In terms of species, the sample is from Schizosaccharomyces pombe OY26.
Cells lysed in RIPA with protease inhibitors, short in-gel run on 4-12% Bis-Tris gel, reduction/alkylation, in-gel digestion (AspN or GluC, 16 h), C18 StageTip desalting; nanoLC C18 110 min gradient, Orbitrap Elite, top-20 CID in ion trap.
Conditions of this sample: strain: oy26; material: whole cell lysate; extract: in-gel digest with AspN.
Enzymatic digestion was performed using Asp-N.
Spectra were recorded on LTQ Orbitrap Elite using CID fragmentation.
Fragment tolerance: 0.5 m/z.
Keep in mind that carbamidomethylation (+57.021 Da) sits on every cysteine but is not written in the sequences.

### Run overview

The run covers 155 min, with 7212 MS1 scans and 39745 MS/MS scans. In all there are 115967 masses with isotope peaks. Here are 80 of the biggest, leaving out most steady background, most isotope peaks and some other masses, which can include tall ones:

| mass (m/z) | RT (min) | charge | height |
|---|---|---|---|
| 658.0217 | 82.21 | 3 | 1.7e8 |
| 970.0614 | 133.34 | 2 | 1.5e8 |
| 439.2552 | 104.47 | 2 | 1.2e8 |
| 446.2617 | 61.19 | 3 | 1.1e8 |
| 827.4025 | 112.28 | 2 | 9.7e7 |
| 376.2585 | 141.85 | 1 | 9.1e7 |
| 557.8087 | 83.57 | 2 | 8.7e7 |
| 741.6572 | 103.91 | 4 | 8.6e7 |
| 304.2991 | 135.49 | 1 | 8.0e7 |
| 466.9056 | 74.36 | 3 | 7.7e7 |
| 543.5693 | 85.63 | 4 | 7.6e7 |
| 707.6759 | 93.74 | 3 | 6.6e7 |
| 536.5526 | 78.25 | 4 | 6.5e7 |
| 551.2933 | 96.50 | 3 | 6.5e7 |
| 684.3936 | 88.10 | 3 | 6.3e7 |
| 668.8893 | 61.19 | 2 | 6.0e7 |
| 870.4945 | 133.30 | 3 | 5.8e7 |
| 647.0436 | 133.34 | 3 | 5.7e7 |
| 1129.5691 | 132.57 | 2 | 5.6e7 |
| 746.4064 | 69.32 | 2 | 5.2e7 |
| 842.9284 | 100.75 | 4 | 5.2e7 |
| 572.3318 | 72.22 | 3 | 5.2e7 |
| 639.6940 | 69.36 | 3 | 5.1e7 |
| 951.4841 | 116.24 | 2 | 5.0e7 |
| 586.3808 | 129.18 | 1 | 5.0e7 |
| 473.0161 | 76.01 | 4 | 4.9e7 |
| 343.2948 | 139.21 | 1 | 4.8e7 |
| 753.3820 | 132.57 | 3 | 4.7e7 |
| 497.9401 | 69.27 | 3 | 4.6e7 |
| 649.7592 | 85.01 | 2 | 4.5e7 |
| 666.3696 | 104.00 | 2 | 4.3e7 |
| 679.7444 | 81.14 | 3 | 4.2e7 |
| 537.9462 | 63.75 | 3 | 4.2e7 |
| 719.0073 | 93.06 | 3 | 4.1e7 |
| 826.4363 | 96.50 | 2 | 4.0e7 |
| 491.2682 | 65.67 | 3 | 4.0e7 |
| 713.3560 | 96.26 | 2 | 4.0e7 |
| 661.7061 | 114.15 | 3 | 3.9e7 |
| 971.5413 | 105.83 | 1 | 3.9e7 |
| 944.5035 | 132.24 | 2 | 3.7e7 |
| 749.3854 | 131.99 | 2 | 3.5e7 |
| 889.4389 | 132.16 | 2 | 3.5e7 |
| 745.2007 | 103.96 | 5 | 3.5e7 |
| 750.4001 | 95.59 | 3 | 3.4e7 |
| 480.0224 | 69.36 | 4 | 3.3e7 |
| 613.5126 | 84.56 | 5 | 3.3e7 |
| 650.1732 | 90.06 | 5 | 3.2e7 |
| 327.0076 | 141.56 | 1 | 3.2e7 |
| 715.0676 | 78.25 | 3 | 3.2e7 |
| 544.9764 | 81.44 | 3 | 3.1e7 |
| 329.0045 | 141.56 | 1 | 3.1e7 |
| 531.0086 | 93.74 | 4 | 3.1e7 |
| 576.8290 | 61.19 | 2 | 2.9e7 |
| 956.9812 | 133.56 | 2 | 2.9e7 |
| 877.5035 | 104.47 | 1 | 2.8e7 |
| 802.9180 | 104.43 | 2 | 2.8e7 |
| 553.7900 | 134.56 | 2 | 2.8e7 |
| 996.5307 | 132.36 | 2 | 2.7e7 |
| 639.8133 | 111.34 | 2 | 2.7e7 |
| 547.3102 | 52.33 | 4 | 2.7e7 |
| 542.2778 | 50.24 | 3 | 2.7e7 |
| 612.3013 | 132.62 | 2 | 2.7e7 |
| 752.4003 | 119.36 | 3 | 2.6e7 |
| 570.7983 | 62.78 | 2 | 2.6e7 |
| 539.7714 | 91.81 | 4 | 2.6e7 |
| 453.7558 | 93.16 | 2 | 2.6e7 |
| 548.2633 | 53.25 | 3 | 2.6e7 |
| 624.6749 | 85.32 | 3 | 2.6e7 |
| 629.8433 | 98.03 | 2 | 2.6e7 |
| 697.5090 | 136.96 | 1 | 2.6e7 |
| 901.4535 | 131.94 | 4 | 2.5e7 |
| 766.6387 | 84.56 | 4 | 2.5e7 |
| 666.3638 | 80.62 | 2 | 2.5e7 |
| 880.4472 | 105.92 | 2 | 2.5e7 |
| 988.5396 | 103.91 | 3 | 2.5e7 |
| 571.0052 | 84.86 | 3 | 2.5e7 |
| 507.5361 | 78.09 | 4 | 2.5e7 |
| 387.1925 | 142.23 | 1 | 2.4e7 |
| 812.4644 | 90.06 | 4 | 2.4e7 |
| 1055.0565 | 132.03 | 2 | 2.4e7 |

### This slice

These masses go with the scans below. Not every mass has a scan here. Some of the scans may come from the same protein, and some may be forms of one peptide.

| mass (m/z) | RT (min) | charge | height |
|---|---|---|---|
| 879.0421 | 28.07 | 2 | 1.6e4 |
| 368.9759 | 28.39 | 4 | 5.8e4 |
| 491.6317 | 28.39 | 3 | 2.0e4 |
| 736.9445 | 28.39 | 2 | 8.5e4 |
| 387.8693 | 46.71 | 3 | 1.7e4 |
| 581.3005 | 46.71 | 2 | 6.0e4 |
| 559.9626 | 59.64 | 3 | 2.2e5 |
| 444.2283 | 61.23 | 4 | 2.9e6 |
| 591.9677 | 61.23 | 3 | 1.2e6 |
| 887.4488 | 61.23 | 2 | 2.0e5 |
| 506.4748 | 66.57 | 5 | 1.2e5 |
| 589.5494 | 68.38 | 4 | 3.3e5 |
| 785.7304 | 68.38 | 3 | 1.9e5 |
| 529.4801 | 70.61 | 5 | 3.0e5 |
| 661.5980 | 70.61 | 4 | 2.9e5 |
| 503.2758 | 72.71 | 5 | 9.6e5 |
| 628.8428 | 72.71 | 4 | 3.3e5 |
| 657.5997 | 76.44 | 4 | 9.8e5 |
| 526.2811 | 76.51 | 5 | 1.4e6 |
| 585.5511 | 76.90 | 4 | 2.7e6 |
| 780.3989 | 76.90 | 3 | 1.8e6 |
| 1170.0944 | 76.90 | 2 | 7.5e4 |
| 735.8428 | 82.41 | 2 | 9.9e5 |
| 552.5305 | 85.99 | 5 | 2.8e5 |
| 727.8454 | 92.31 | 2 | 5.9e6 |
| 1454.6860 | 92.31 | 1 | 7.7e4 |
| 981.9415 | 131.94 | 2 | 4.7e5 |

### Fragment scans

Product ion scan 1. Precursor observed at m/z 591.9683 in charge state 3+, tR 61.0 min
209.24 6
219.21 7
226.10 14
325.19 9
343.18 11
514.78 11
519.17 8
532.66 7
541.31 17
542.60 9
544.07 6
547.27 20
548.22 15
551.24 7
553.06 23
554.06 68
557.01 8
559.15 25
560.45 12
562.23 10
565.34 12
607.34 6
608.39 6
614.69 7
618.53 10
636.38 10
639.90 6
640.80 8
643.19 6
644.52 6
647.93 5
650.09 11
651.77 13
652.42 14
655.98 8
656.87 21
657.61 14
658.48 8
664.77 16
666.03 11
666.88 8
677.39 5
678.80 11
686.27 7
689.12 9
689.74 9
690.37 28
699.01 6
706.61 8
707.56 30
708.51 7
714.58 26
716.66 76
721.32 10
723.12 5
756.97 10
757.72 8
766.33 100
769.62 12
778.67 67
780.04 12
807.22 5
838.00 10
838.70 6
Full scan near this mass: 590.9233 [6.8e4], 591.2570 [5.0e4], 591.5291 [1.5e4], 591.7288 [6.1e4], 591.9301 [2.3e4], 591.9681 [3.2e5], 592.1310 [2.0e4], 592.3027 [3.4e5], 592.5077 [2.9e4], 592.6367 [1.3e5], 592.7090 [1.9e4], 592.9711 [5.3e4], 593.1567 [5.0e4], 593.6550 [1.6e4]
Assignments:
219.21 → y2
559.15 → y9 2+
651.77 → y10 2+
716.66 → y11 2+
766.33 → y12 2+
554.06 → y13 3+
343.18 → b3
650.09 → b10 2+
714.58 → b11 2+
778.67 → b12 2+
707.56 → y11-H2O 2+
226.10 → b2-H2O
325.19 → b3-H2O
Plausible peptides:
1) DKVEWAREHFEKTV (prob. 99%)
Source protein: Large ribosomal subunit protein uL3A (rpl301, P40372) (or a close relative)

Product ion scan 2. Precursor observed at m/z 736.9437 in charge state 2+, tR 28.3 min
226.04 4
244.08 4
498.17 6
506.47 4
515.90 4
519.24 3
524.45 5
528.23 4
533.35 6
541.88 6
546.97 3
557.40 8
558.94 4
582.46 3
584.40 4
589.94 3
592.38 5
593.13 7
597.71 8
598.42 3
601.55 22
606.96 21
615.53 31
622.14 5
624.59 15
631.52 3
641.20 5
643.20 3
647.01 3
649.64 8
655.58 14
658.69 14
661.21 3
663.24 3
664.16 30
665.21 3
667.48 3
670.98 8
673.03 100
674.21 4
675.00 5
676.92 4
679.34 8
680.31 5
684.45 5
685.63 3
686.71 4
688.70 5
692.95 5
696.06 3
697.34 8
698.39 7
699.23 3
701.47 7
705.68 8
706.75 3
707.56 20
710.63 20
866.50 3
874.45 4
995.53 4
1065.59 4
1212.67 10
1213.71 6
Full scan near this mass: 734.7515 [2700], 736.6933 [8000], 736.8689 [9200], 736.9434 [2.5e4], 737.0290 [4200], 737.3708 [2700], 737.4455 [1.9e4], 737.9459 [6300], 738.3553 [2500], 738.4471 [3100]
Assignments:
244.08 → y2
874.45 → y8
615.53 → b11 2+
664.16 → b12 2+
866.50 → b8-NH3
1065.59 → b10-NH3
1212.67 → b11-NH3
1213.71 → b11-NH3 13C
Plausible peptides:
1) ASRQRGKVKAFPK (prob. 99%)
Source protein: Large ribosomal subunit protein uL3A (rpl301, P40372) (or a close relative)

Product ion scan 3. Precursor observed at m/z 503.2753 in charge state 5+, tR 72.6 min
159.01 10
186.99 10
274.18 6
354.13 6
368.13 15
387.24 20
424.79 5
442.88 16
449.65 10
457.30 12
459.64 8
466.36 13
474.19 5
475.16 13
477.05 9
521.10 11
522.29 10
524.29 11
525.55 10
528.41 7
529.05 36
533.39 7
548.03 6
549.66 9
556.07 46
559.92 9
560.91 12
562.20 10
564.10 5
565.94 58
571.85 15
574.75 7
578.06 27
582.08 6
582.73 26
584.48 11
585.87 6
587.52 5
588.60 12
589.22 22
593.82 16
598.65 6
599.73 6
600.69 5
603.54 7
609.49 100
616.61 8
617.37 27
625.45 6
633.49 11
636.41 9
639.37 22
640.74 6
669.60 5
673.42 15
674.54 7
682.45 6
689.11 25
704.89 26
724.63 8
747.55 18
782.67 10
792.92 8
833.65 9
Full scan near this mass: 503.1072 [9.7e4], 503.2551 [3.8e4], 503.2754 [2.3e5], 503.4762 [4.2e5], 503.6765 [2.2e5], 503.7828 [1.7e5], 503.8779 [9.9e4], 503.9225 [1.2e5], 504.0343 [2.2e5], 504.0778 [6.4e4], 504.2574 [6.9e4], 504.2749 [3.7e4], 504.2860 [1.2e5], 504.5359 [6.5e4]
Assignments:
387.24 → y3
524.29 → y4
625.45 → y5
442.88 → y8 2+
673.42 → y12 2+
782.67 → y14 2+
556.07 → y15 3+
186.99 → b2
424.79 → b8 2+
584.48 → b11 2+
669.60 → b13 2+
159.01 → a2
Plausible peptides:
1) DASKPVHLTAFLGYKAGMTHIVR (prob. 99%)
Source protein: Large ribosomal subunit protein uL3A (rpl301, P40372) (or a close relative)

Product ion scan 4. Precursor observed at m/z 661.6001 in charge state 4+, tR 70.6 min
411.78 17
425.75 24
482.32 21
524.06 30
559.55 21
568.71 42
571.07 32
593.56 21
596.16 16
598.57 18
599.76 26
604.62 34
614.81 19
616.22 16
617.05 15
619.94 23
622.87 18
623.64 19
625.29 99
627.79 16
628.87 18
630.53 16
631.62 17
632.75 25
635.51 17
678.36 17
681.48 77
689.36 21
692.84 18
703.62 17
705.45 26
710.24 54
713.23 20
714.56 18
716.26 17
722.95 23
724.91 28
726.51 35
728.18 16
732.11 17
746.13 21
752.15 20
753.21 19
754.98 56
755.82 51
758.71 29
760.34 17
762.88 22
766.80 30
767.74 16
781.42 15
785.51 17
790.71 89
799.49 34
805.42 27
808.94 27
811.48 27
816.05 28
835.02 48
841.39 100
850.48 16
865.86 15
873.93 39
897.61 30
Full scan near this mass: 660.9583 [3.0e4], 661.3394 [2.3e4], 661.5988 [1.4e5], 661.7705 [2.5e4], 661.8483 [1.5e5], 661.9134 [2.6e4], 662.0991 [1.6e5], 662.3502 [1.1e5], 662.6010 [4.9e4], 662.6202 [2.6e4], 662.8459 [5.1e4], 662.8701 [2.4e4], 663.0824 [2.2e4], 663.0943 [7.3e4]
Assignments:
625.29 → y5
681.48 → y12 2+
754.98 → y13 2+
790.71 → y14 2+
841.39 → y15 2+
897.61 → y16 2+
713.23 → b7
850.48 → b8
Plausible peptides:
1) DDASKPVHLTAFLGYKAGM[+15.9949]THIVR (prob. 99%)
Source protein: Large ribosomal subunit protein uL3A (rpl301, P40372) (or a close relative)

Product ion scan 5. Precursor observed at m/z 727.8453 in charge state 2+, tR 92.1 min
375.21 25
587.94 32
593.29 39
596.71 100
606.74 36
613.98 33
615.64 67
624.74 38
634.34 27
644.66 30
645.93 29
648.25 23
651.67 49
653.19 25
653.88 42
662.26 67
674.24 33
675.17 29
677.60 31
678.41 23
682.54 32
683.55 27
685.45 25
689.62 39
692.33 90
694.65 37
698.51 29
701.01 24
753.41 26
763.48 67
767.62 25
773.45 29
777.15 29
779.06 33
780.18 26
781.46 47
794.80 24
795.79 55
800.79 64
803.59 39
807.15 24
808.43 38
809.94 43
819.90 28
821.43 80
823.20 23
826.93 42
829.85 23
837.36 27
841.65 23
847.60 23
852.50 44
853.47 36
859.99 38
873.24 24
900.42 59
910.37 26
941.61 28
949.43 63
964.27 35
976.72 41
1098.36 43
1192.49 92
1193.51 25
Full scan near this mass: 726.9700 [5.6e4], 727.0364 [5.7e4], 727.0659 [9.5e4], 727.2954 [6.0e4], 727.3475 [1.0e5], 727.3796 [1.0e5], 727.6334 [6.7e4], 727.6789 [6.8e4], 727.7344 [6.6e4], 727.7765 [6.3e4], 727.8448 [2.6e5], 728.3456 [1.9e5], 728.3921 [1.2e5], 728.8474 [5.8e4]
Assignments:
634.34 → y5
763.48 → y6
910.37 → y7
1098.36 → y9
613.98 → y10 2+
692.33 → b6
821.43 → b7
949.43 → b8
1192.49 → b10
1193.51 → b10 13C
Plausible peptides:
1) DIKSTFEQNEMI (prob. 99%)
Source protein: Large ribosomal subunit protein uL3A (rpl301, P40372) (or a close relative)

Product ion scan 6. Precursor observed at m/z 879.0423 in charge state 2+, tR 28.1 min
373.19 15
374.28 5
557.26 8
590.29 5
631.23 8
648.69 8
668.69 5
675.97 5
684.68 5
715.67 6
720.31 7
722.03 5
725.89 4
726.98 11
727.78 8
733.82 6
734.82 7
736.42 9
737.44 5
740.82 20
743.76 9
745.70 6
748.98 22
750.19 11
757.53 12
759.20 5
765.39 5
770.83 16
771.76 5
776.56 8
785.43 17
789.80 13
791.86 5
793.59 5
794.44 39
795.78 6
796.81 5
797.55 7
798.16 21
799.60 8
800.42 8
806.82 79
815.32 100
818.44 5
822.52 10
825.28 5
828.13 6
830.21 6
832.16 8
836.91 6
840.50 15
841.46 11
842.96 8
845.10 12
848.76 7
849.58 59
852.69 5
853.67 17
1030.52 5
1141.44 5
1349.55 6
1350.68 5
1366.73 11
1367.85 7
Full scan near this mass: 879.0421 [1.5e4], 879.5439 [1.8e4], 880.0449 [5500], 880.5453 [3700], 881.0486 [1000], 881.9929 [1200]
Assignments:
590.29 → y5
1030.52 → y9
815.32 → y14 2+
1366.73 → b12
757.53 → b13 2+
373.19 → y3-H2O
374.28 → y3-H2O 13C
1367.85 → b12 13C
Plausible peptides:
1) KRASRQRGKVKAFPK (prob. 40%)
Source protein: Large ribosomal subunit protein uL3A (rpl301, P40372) (or a close relative), if the peptide is right

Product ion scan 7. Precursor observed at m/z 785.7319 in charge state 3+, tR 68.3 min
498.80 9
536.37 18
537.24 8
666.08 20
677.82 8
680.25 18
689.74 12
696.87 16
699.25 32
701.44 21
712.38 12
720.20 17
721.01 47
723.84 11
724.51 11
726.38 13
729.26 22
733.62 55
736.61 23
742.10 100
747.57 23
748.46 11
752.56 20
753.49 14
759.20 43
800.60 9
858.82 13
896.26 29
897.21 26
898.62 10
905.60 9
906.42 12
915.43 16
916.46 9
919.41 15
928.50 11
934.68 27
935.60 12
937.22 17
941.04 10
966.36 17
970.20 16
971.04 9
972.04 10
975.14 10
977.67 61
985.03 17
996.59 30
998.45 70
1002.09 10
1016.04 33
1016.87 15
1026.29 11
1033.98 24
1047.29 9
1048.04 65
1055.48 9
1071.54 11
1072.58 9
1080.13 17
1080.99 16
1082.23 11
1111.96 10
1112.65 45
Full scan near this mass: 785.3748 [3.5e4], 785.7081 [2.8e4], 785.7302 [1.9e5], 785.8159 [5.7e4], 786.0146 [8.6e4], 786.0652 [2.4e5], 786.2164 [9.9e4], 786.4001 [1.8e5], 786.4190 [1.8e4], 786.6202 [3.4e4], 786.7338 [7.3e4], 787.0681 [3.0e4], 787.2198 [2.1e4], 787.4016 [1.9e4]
Assignments:
680.25 → y6
721.01 → y13 2+
970.20 → y17 2+
701.44 → b6
915.43 → b8
998.45 → b18 2+
1048.04 → b19 2+
742.10 → b20 3+
916.46 → b8 13C
Plausible peptides:
1) DATEKRITPM[+15.9949]GGFVRYGVVEN (prob. 99%)
Source protein: Large ribosomal subunit protein uL3A (rpl301, P40372) (or a close relative)

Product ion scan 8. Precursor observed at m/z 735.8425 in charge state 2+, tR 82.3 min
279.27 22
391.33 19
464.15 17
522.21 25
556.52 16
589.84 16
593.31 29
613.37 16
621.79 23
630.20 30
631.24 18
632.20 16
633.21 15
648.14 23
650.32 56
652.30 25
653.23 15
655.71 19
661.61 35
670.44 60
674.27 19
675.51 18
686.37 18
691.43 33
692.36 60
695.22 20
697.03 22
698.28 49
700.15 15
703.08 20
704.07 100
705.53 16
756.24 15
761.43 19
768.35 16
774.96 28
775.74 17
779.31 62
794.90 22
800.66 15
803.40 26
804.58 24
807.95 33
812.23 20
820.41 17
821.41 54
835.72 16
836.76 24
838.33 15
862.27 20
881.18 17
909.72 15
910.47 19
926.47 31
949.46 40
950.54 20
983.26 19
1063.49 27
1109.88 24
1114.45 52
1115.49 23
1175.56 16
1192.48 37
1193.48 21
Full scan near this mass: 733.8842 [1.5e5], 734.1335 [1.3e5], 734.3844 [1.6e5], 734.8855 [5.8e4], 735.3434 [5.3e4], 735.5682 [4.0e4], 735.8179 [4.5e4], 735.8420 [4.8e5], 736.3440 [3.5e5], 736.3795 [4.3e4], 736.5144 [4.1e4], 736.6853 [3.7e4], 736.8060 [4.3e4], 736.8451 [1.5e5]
Relative to scan 5, the neutral mass is about 15.99 Da heavier. Recurring here: scan 5's b6, b7, b8 and b10. Shifted by that mass, divided by the ion's charge: scan 5's y5 to 650.32, y6 to 779.31, y7 to 926.47, y9 to 1114.45, y10 2+ to 621.79.
Assignments:
279.27 → y2
522.21 → y4
650.32 → y5
779.31 → y6
926.47 → y7
1114.45 → y9
621.79 → y10 2+
692.36 → b6
821.41 → b7
949.46 → b8
1063.49 → b9
1192.48 → b10
670.44 → b11 2+
674.27 → b6-H2O
803.40 → b7-H2O
1175.56 → b10-NH3
950.54 → b8 13C
1115.49 → y9 13C
1193.48 → b10 13C
Plausible peptides:
1) DIKSTFEQNEM[+15.9949]I (prob. 99%)
Source protein: Large ribosomal subunit protein uL3A (rpl301, P40372) (or a close relative)

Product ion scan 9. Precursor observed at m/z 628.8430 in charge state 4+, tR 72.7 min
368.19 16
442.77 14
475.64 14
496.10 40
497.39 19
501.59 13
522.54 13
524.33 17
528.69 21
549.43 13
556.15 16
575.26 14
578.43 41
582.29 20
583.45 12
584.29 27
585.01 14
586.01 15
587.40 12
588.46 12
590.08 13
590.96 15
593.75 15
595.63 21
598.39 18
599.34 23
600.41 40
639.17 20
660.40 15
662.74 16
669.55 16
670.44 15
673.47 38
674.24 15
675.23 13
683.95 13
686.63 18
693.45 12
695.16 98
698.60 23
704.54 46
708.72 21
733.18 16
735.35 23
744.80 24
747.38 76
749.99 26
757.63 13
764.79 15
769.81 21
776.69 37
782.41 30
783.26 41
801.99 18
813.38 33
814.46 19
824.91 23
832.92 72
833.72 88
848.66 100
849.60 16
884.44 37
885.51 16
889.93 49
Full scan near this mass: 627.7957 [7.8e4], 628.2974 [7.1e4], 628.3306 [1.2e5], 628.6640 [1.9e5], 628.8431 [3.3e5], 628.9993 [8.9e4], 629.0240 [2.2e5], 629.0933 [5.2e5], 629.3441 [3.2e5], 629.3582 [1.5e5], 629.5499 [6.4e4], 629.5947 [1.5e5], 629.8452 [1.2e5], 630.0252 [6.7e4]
The same neutral mass as scan 3, in a different charge state and at about the same time. Shared peaks include that scan's b11 2+, b13 2+, y4, y12 2+ and y14 2+.
Assignments:
524.33 → y4
813.38 → y7
884.44 → y8
673.47 → y12 2+
782.41 → y14 2+
832.92 → y15 2+
889.93 → y16 2+
704.54 → y19 3+
598.39 → b6
735.35 → b7
584.29 → b11 2+
669.55 → b13 2+
814.46 → y7 13C
885.51 → y8 13C
Plausible peptides:
1) DASKPVHLTAFLGYKAGMTHIVR (prob. 99%)
Source protein: Large ribosomal subunit protein uL3A (rpl301, P40372) (or a close relative)

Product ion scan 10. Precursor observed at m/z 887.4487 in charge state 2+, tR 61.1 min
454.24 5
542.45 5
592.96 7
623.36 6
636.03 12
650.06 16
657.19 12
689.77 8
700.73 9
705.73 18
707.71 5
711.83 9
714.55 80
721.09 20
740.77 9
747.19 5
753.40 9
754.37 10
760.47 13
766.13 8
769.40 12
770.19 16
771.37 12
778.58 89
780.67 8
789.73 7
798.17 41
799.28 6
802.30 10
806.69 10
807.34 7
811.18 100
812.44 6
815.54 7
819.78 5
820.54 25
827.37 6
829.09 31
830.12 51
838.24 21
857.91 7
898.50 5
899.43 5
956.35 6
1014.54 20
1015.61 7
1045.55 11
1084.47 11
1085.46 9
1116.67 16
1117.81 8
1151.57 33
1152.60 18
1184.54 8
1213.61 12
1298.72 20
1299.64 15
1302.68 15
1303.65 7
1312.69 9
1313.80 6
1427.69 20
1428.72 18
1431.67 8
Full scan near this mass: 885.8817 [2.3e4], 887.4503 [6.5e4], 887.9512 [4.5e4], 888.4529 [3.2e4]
The same neutral mass as scan 1, in a different charge state and at about the same time. The peaks in common include scan 1's b10 2+, b11 2+, b12 2+ and y12 2+.
Assignments:
623.36 → y5
760.47 → y6
1045.55 → y8
1116.67 → y9
1302.68 → y10
1431.67 → y11
766.13 → y12 2+
830.12 → y13 2+
1014.54 → b8
1151.57 → b9
1298.72 → b10
650.06 → b10 2+
1427.69 → b11
714.55 → b11 2+
778.58 → b12 2+
829.09 → b13 2+
454.24 → b4-H2O
1015.61 → b8 13C
1117.81 → y9 13C
1152.60 → b9 13C
1299.64 → b10 13C
1303.65 → y10 13C
1428.72 → b11 13C
Plausible peptides:
1) DKVEWAREHFEKTV (prob. 99%)
Source protein: Large ribosomal subunit protein uL3A (rpl301, P40372) (or a close relative)

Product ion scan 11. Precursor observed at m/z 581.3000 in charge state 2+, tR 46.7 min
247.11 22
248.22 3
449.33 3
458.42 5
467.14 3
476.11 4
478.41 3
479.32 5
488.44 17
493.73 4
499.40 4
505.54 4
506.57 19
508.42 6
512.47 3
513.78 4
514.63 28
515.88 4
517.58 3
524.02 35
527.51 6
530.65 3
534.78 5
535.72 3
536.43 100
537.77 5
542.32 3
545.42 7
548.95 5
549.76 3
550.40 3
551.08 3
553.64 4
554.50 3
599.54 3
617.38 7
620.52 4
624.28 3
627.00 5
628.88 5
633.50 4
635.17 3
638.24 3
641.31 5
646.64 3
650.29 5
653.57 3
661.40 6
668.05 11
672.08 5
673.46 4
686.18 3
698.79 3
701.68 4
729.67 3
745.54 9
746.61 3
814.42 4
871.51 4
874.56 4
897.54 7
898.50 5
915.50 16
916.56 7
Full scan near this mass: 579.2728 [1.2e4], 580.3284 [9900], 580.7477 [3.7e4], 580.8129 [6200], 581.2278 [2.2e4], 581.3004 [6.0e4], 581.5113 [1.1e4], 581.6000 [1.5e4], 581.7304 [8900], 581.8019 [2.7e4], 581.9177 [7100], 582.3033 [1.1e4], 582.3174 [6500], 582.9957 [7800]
Assignments:
247.11 → y2
617.38 → y5
745.54 → y6
874.56 → y7
488.44 → y8 2+
524.02 → y9 2+
545.42 → b5
814.42 → b7
915.50 → b8
897.54 → b8-H2O
746.61 → y6 13C
916.56 → b8 13C
Plausible peptides:
1) DATEKRITPM (prob. 99%)
Source protein: Large ribosomal subunit protein uL3A (rpl301, P40372) (or a close relative)

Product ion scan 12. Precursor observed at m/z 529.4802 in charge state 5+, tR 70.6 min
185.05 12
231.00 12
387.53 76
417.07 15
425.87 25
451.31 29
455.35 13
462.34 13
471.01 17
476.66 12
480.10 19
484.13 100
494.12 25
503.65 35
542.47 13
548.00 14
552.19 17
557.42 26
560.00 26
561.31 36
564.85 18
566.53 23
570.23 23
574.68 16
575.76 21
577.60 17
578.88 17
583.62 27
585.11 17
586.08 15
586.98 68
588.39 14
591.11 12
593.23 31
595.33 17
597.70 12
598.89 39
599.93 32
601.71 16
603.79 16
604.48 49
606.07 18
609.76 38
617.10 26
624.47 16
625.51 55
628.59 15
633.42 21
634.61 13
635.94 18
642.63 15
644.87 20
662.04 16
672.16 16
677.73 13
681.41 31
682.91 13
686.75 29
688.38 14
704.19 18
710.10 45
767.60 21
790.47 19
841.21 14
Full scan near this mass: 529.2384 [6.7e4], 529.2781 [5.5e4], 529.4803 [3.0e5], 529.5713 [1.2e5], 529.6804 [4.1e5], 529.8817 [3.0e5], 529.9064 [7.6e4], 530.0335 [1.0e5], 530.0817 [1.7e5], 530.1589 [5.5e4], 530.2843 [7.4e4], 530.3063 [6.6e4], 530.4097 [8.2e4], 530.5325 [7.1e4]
The same neutral mass as scan 4, at another charge and at about the same time. Recurring here: that scan's y5, y12 2+, y14 2+ and y15 2+.
Assignments:
387.53 → y3
625.51 → y5
681.41 → y12 2+
503.65 → y13 3+
790.47 → y14 2+
841.21 → y15 2+
561.31 → y15 3+
598.89 → y16 3+
710.10 → y19 3+
231.00 → b2
425.87 → b8 2+
Plausible peptides:
1) DDASKPVHLTAFLGYKAGM[+15.9949]THIVR (prob. 99%)
Source protein: Large ribosomal subunit protein uL3A (rpl301, P40372) (or a close relative)

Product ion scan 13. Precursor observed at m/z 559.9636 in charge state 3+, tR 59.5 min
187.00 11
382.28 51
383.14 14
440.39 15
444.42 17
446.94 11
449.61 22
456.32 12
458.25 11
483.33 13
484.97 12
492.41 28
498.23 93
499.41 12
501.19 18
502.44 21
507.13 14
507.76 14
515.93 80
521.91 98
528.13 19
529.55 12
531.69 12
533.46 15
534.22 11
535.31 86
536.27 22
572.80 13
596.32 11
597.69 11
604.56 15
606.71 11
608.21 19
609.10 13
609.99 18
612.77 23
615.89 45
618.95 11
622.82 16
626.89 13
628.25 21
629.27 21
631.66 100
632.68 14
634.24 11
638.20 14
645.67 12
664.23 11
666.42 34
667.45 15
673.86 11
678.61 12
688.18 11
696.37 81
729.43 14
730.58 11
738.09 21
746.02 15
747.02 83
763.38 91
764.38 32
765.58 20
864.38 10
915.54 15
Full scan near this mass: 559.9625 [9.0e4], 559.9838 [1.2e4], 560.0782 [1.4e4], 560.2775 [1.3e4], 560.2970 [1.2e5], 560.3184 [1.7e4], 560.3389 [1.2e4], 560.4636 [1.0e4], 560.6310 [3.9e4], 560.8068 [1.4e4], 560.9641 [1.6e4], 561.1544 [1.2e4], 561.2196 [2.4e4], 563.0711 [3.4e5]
Compared with scan 7, the neutral mass is about 677.30 Da lighter. The peaks in common include scan 7's b8. Moved by the same mass, divided by the ion's charge: that scan's y13 2+ to 382.28 (y7 2+ here), y17 2+ to 631.66 (y11 2+ here).
Assignments:
535.31 → y5
666.42 → y6
763.38 → y7
382.28 → y7 2+
864.38 → y8
631.66 → y11 2+
696.37 → y12 2+
521.91 → y14 3+
187.00 → b2
915.54 → b8
458.25 → b8 2+
507.13 → b9 2+
629.27 → b12 2+
536.27 → y5 13C
667.45 → y6 13C
764.38 → y7 13C
Plausible peptides:
1) DATEKRITPMGGFVR (prob. 99%)
Source protein: Large ribosomal subunit protein uL3A (rpl301, P40372) (or a close relative)

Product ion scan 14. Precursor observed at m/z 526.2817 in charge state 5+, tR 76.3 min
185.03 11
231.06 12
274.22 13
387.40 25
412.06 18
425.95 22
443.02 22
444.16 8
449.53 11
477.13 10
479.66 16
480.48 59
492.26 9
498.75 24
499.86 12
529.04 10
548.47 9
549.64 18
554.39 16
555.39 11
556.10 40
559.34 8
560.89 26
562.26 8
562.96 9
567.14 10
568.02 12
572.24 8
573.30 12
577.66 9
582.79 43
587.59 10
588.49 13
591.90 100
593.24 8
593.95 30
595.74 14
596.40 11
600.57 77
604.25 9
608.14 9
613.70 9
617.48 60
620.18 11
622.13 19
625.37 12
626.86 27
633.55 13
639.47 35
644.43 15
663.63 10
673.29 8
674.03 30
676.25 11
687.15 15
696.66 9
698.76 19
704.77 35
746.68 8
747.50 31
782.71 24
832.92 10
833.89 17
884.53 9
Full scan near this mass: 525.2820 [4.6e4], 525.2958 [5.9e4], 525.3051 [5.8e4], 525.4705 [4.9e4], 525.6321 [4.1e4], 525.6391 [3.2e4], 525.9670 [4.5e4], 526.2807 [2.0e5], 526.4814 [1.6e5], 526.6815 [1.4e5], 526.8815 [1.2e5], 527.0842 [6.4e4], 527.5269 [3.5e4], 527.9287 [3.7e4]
Relative to scan 12, this peptide measures about 15.99 Da lighter. Shared peaks include scan 12's b2, b8 2+, y3 and y5. Shifted by that mass, divided by the ion's charge: scan 12's y12 2+ to 673.29, y14 2+ to 782.71, y15 2+ to 832.92, y15 3+ to 556.10, y16 3+ to 593.24.
Assignments:
274.22 → y2
387.40 → y3
625.37 → y5
884.53 → y8
588.49 → y10 2+
673.29 → y12 2+
782.71 → y14 2+
832.92 → y15 2+
556.10 → y15 3+
593.24 → y16 3+
639.47 → y17 3+
704.77 → y19 3+
231.06 → b2
425.95 → b8 2+
Plausible peptides:
1) DDASKPVHLTAFLGYKAGMTHIVR (prob. 99%)
Source protein: Large ribosomal subunit protein uL3A (rpl301, P40372) (or a close relative)

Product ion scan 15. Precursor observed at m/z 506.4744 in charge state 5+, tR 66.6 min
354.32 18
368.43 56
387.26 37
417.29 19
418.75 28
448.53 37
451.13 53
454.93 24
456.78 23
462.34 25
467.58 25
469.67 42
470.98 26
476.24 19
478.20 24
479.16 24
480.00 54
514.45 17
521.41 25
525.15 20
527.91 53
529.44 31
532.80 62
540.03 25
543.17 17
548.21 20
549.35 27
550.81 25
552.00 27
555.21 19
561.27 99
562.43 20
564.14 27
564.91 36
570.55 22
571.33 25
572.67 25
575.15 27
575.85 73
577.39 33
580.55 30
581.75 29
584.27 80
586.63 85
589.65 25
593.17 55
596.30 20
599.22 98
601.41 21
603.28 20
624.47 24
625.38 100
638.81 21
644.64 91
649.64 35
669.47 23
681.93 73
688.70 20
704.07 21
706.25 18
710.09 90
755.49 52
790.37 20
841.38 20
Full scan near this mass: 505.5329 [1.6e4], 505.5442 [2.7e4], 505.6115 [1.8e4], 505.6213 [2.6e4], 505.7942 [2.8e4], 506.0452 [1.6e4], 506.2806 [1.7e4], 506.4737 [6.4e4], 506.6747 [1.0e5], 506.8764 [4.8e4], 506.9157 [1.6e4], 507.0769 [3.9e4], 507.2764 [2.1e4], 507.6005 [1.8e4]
Against scan 9, this peptide measures about 15.99 Da heavier. Shared peaks include scan 9's b11 2+ and b13 2+. Moved by the same mass, divided by the ion's charge: that scan's y14 2+ to 790.37.
Assignments:
387.26 → y3
625.38 → y5
790.37 → y14 2+
561.27 → y15 3+
644.64 → y17 3+
368.43 → b7 2+
584.27 → b11 2+
669.47 → b13 2+
586.63 → b17 3+
Plausible peptides:
1) DASKPVHLTAFLGYKAGM[+15.9949]THIVR (prob. 99%)
Source protein: Large ribosomal subunit protein uL3A (rpl301, P40372) (or a close relative)

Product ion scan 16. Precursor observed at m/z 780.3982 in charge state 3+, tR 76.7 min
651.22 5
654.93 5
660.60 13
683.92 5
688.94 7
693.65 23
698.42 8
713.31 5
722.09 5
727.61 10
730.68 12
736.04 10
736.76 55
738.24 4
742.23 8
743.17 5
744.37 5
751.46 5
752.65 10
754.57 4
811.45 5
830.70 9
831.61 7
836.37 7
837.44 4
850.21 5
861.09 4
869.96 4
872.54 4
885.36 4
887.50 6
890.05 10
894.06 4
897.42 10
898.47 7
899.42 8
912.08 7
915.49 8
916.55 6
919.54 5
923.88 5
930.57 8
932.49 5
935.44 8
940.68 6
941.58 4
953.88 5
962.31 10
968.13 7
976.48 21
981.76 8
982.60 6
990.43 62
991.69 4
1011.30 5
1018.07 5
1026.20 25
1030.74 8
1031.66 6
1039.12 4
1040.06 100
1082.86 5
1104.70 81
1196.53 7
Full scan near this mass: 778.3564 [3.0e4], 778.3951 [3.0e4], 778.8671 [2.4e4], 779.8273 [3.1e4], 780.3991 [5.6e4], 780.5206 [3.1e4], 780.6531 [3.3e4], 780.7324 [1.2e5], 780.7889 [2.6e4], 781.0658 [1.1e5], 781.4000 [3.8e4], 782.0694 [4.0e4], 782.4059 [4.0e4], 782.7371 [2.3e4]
Relative to scan 7, the neutral mass is about 16.00 Da lighter. Shared peaks include that scan's b8. Shifted by that mass, divided by the ion's charge: scan 7's b18 2+ to 990.43, b20 3+ to 736.76, y17 2+ to 962.31.
Assignments:
836.37 → y7
935.44 → y8
1196.53 → y11
962.31 → y17 2+
915.49 → b8
752.65 → b14 2+
830.70 → b15 2+
990.43 → b18 2+
660.60 → b18 3+
736.76 → b20 3+
897.42 → b8-H2O
693.65 → b19 3+ or b13-H2O 2+
837.44 → y7 13C
Plausible peptides:
1) DATEKRITPMGGFVRYGVVEN (prob. 99%)
Source protein: Large ribosomal subunit protein uL3A (rpl301, P40372) (or a close relative)

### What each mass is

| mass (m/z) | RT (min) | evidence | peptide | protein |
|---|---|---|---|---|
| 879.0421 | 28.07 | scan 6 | KRASRQRGKVKAFPK (only a guess) | rpl301 (or a close relative), if the peptide is right |
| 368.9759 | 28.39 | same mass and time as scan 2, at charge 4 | ASRQRGKVKAFPK | rpl301 (or a close relative) |
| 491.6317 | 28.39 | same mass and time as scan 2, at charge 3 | ASRQRGKVKAFPK | rpl301 (or a close relative) |
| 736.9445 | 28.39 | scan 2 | ASRQRGKVKAFPK | rpl301 (or a close relative) |
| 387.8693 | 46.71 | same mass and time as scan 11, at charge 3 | DATEKRITPM | rpl301 (or a close relative) |
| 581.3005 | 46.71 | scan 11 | DATEKRITPM | rpl301 (or a close relative) |
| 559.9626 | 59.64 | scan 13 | DATEKRITPMGGFVR | rpl301 (or a close relative) |
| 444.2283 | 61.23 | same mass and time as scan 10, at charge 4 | DKVEWAREHFEKTV | rpl301 (or a close relative) |
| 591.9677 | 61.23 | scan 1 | DKVEWAREHFEKTV | rpl301 (or a close relative) |
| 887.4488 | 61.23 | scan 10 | DKVEWAREHFEKTV | rpl301 (or a close relative) |
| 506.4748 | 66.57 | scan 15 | DASKPVHLTAFLGYKAGM[+15.9949]THIVR | rpl301 (or a close relative) |
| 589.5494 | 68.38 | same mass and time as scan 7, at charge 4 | DATEKRITPM[+15.9949]GGFVRYGVVEN | rpl301 (or a close relative) |
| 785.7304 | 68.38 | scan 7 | DATEKRITPM[+15.9949]GGFVRYGVVEN | rpl301 (or a close relative) |
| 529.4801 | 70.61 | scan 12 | DDASKPVHLTAFLGYKAGM[+15.9949]THIVR | rpl301 (or a close relative) |
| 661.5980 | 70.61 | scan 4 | DDASKPVHLTAFLGYKAGM[+15.9949]THIVR | rpl301 (or a close relative) |
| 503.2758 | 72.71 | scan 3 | DASKPVHLTAFLGYKAGMTHIVR | rpl301 (or a close relative) |
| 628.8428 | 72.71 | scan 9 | DASKPVHLTAFLGYKAGMTHIVR | rpl301 (or a close relative) |
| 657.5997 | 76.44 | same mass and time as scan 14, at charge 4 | DDASKPVHLTAFLGYKAGMTHIVR | rpl301 (or a close relative) |
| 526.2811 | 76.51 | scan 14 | DDASKPVHLTAFLGYKAGMTHIVR | rpl301 (or a close relative) |
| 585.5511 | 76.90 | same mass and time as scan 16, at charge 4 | DATEKRITPMGGFVRYGVVEN | rpl301 (or a close relative) |
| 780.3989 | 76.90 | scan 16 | DATEKRITPMGGFVRYGVVEN | rpl301 (or a close relative) |
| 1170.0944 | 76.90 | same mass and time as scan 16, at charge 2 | DATEKRITPMGGFVRYGVVEN | rpl301 (or a close relative) |
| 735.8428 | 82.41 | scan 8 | DIKSTFEQNEM[+15.9949]I | rpl301 (or a close relative) |
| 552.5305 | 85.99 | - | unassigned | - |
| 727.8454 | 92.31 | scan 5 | DIKSTFEQNEMI | rpl301 (or a close relative) |
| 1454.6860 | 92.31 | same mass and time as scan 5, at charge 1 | DIKSTFEQNEMI | rpl301 (or a close relative) |
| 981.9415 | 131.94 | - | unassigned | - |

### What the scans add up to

- Scans 1, 2, 3, 4, 5, 7, 8, 9, 10, 11, 12, 13, 14, 15 and 16: 8 peptides of Large ribosomal subunit protein uL3A (rpl301, P40372). These scans cover residues 22-58, 190-215 and 299-319 of its 388 residues. Each could also come from a close relative. Scan 6 may belong here too.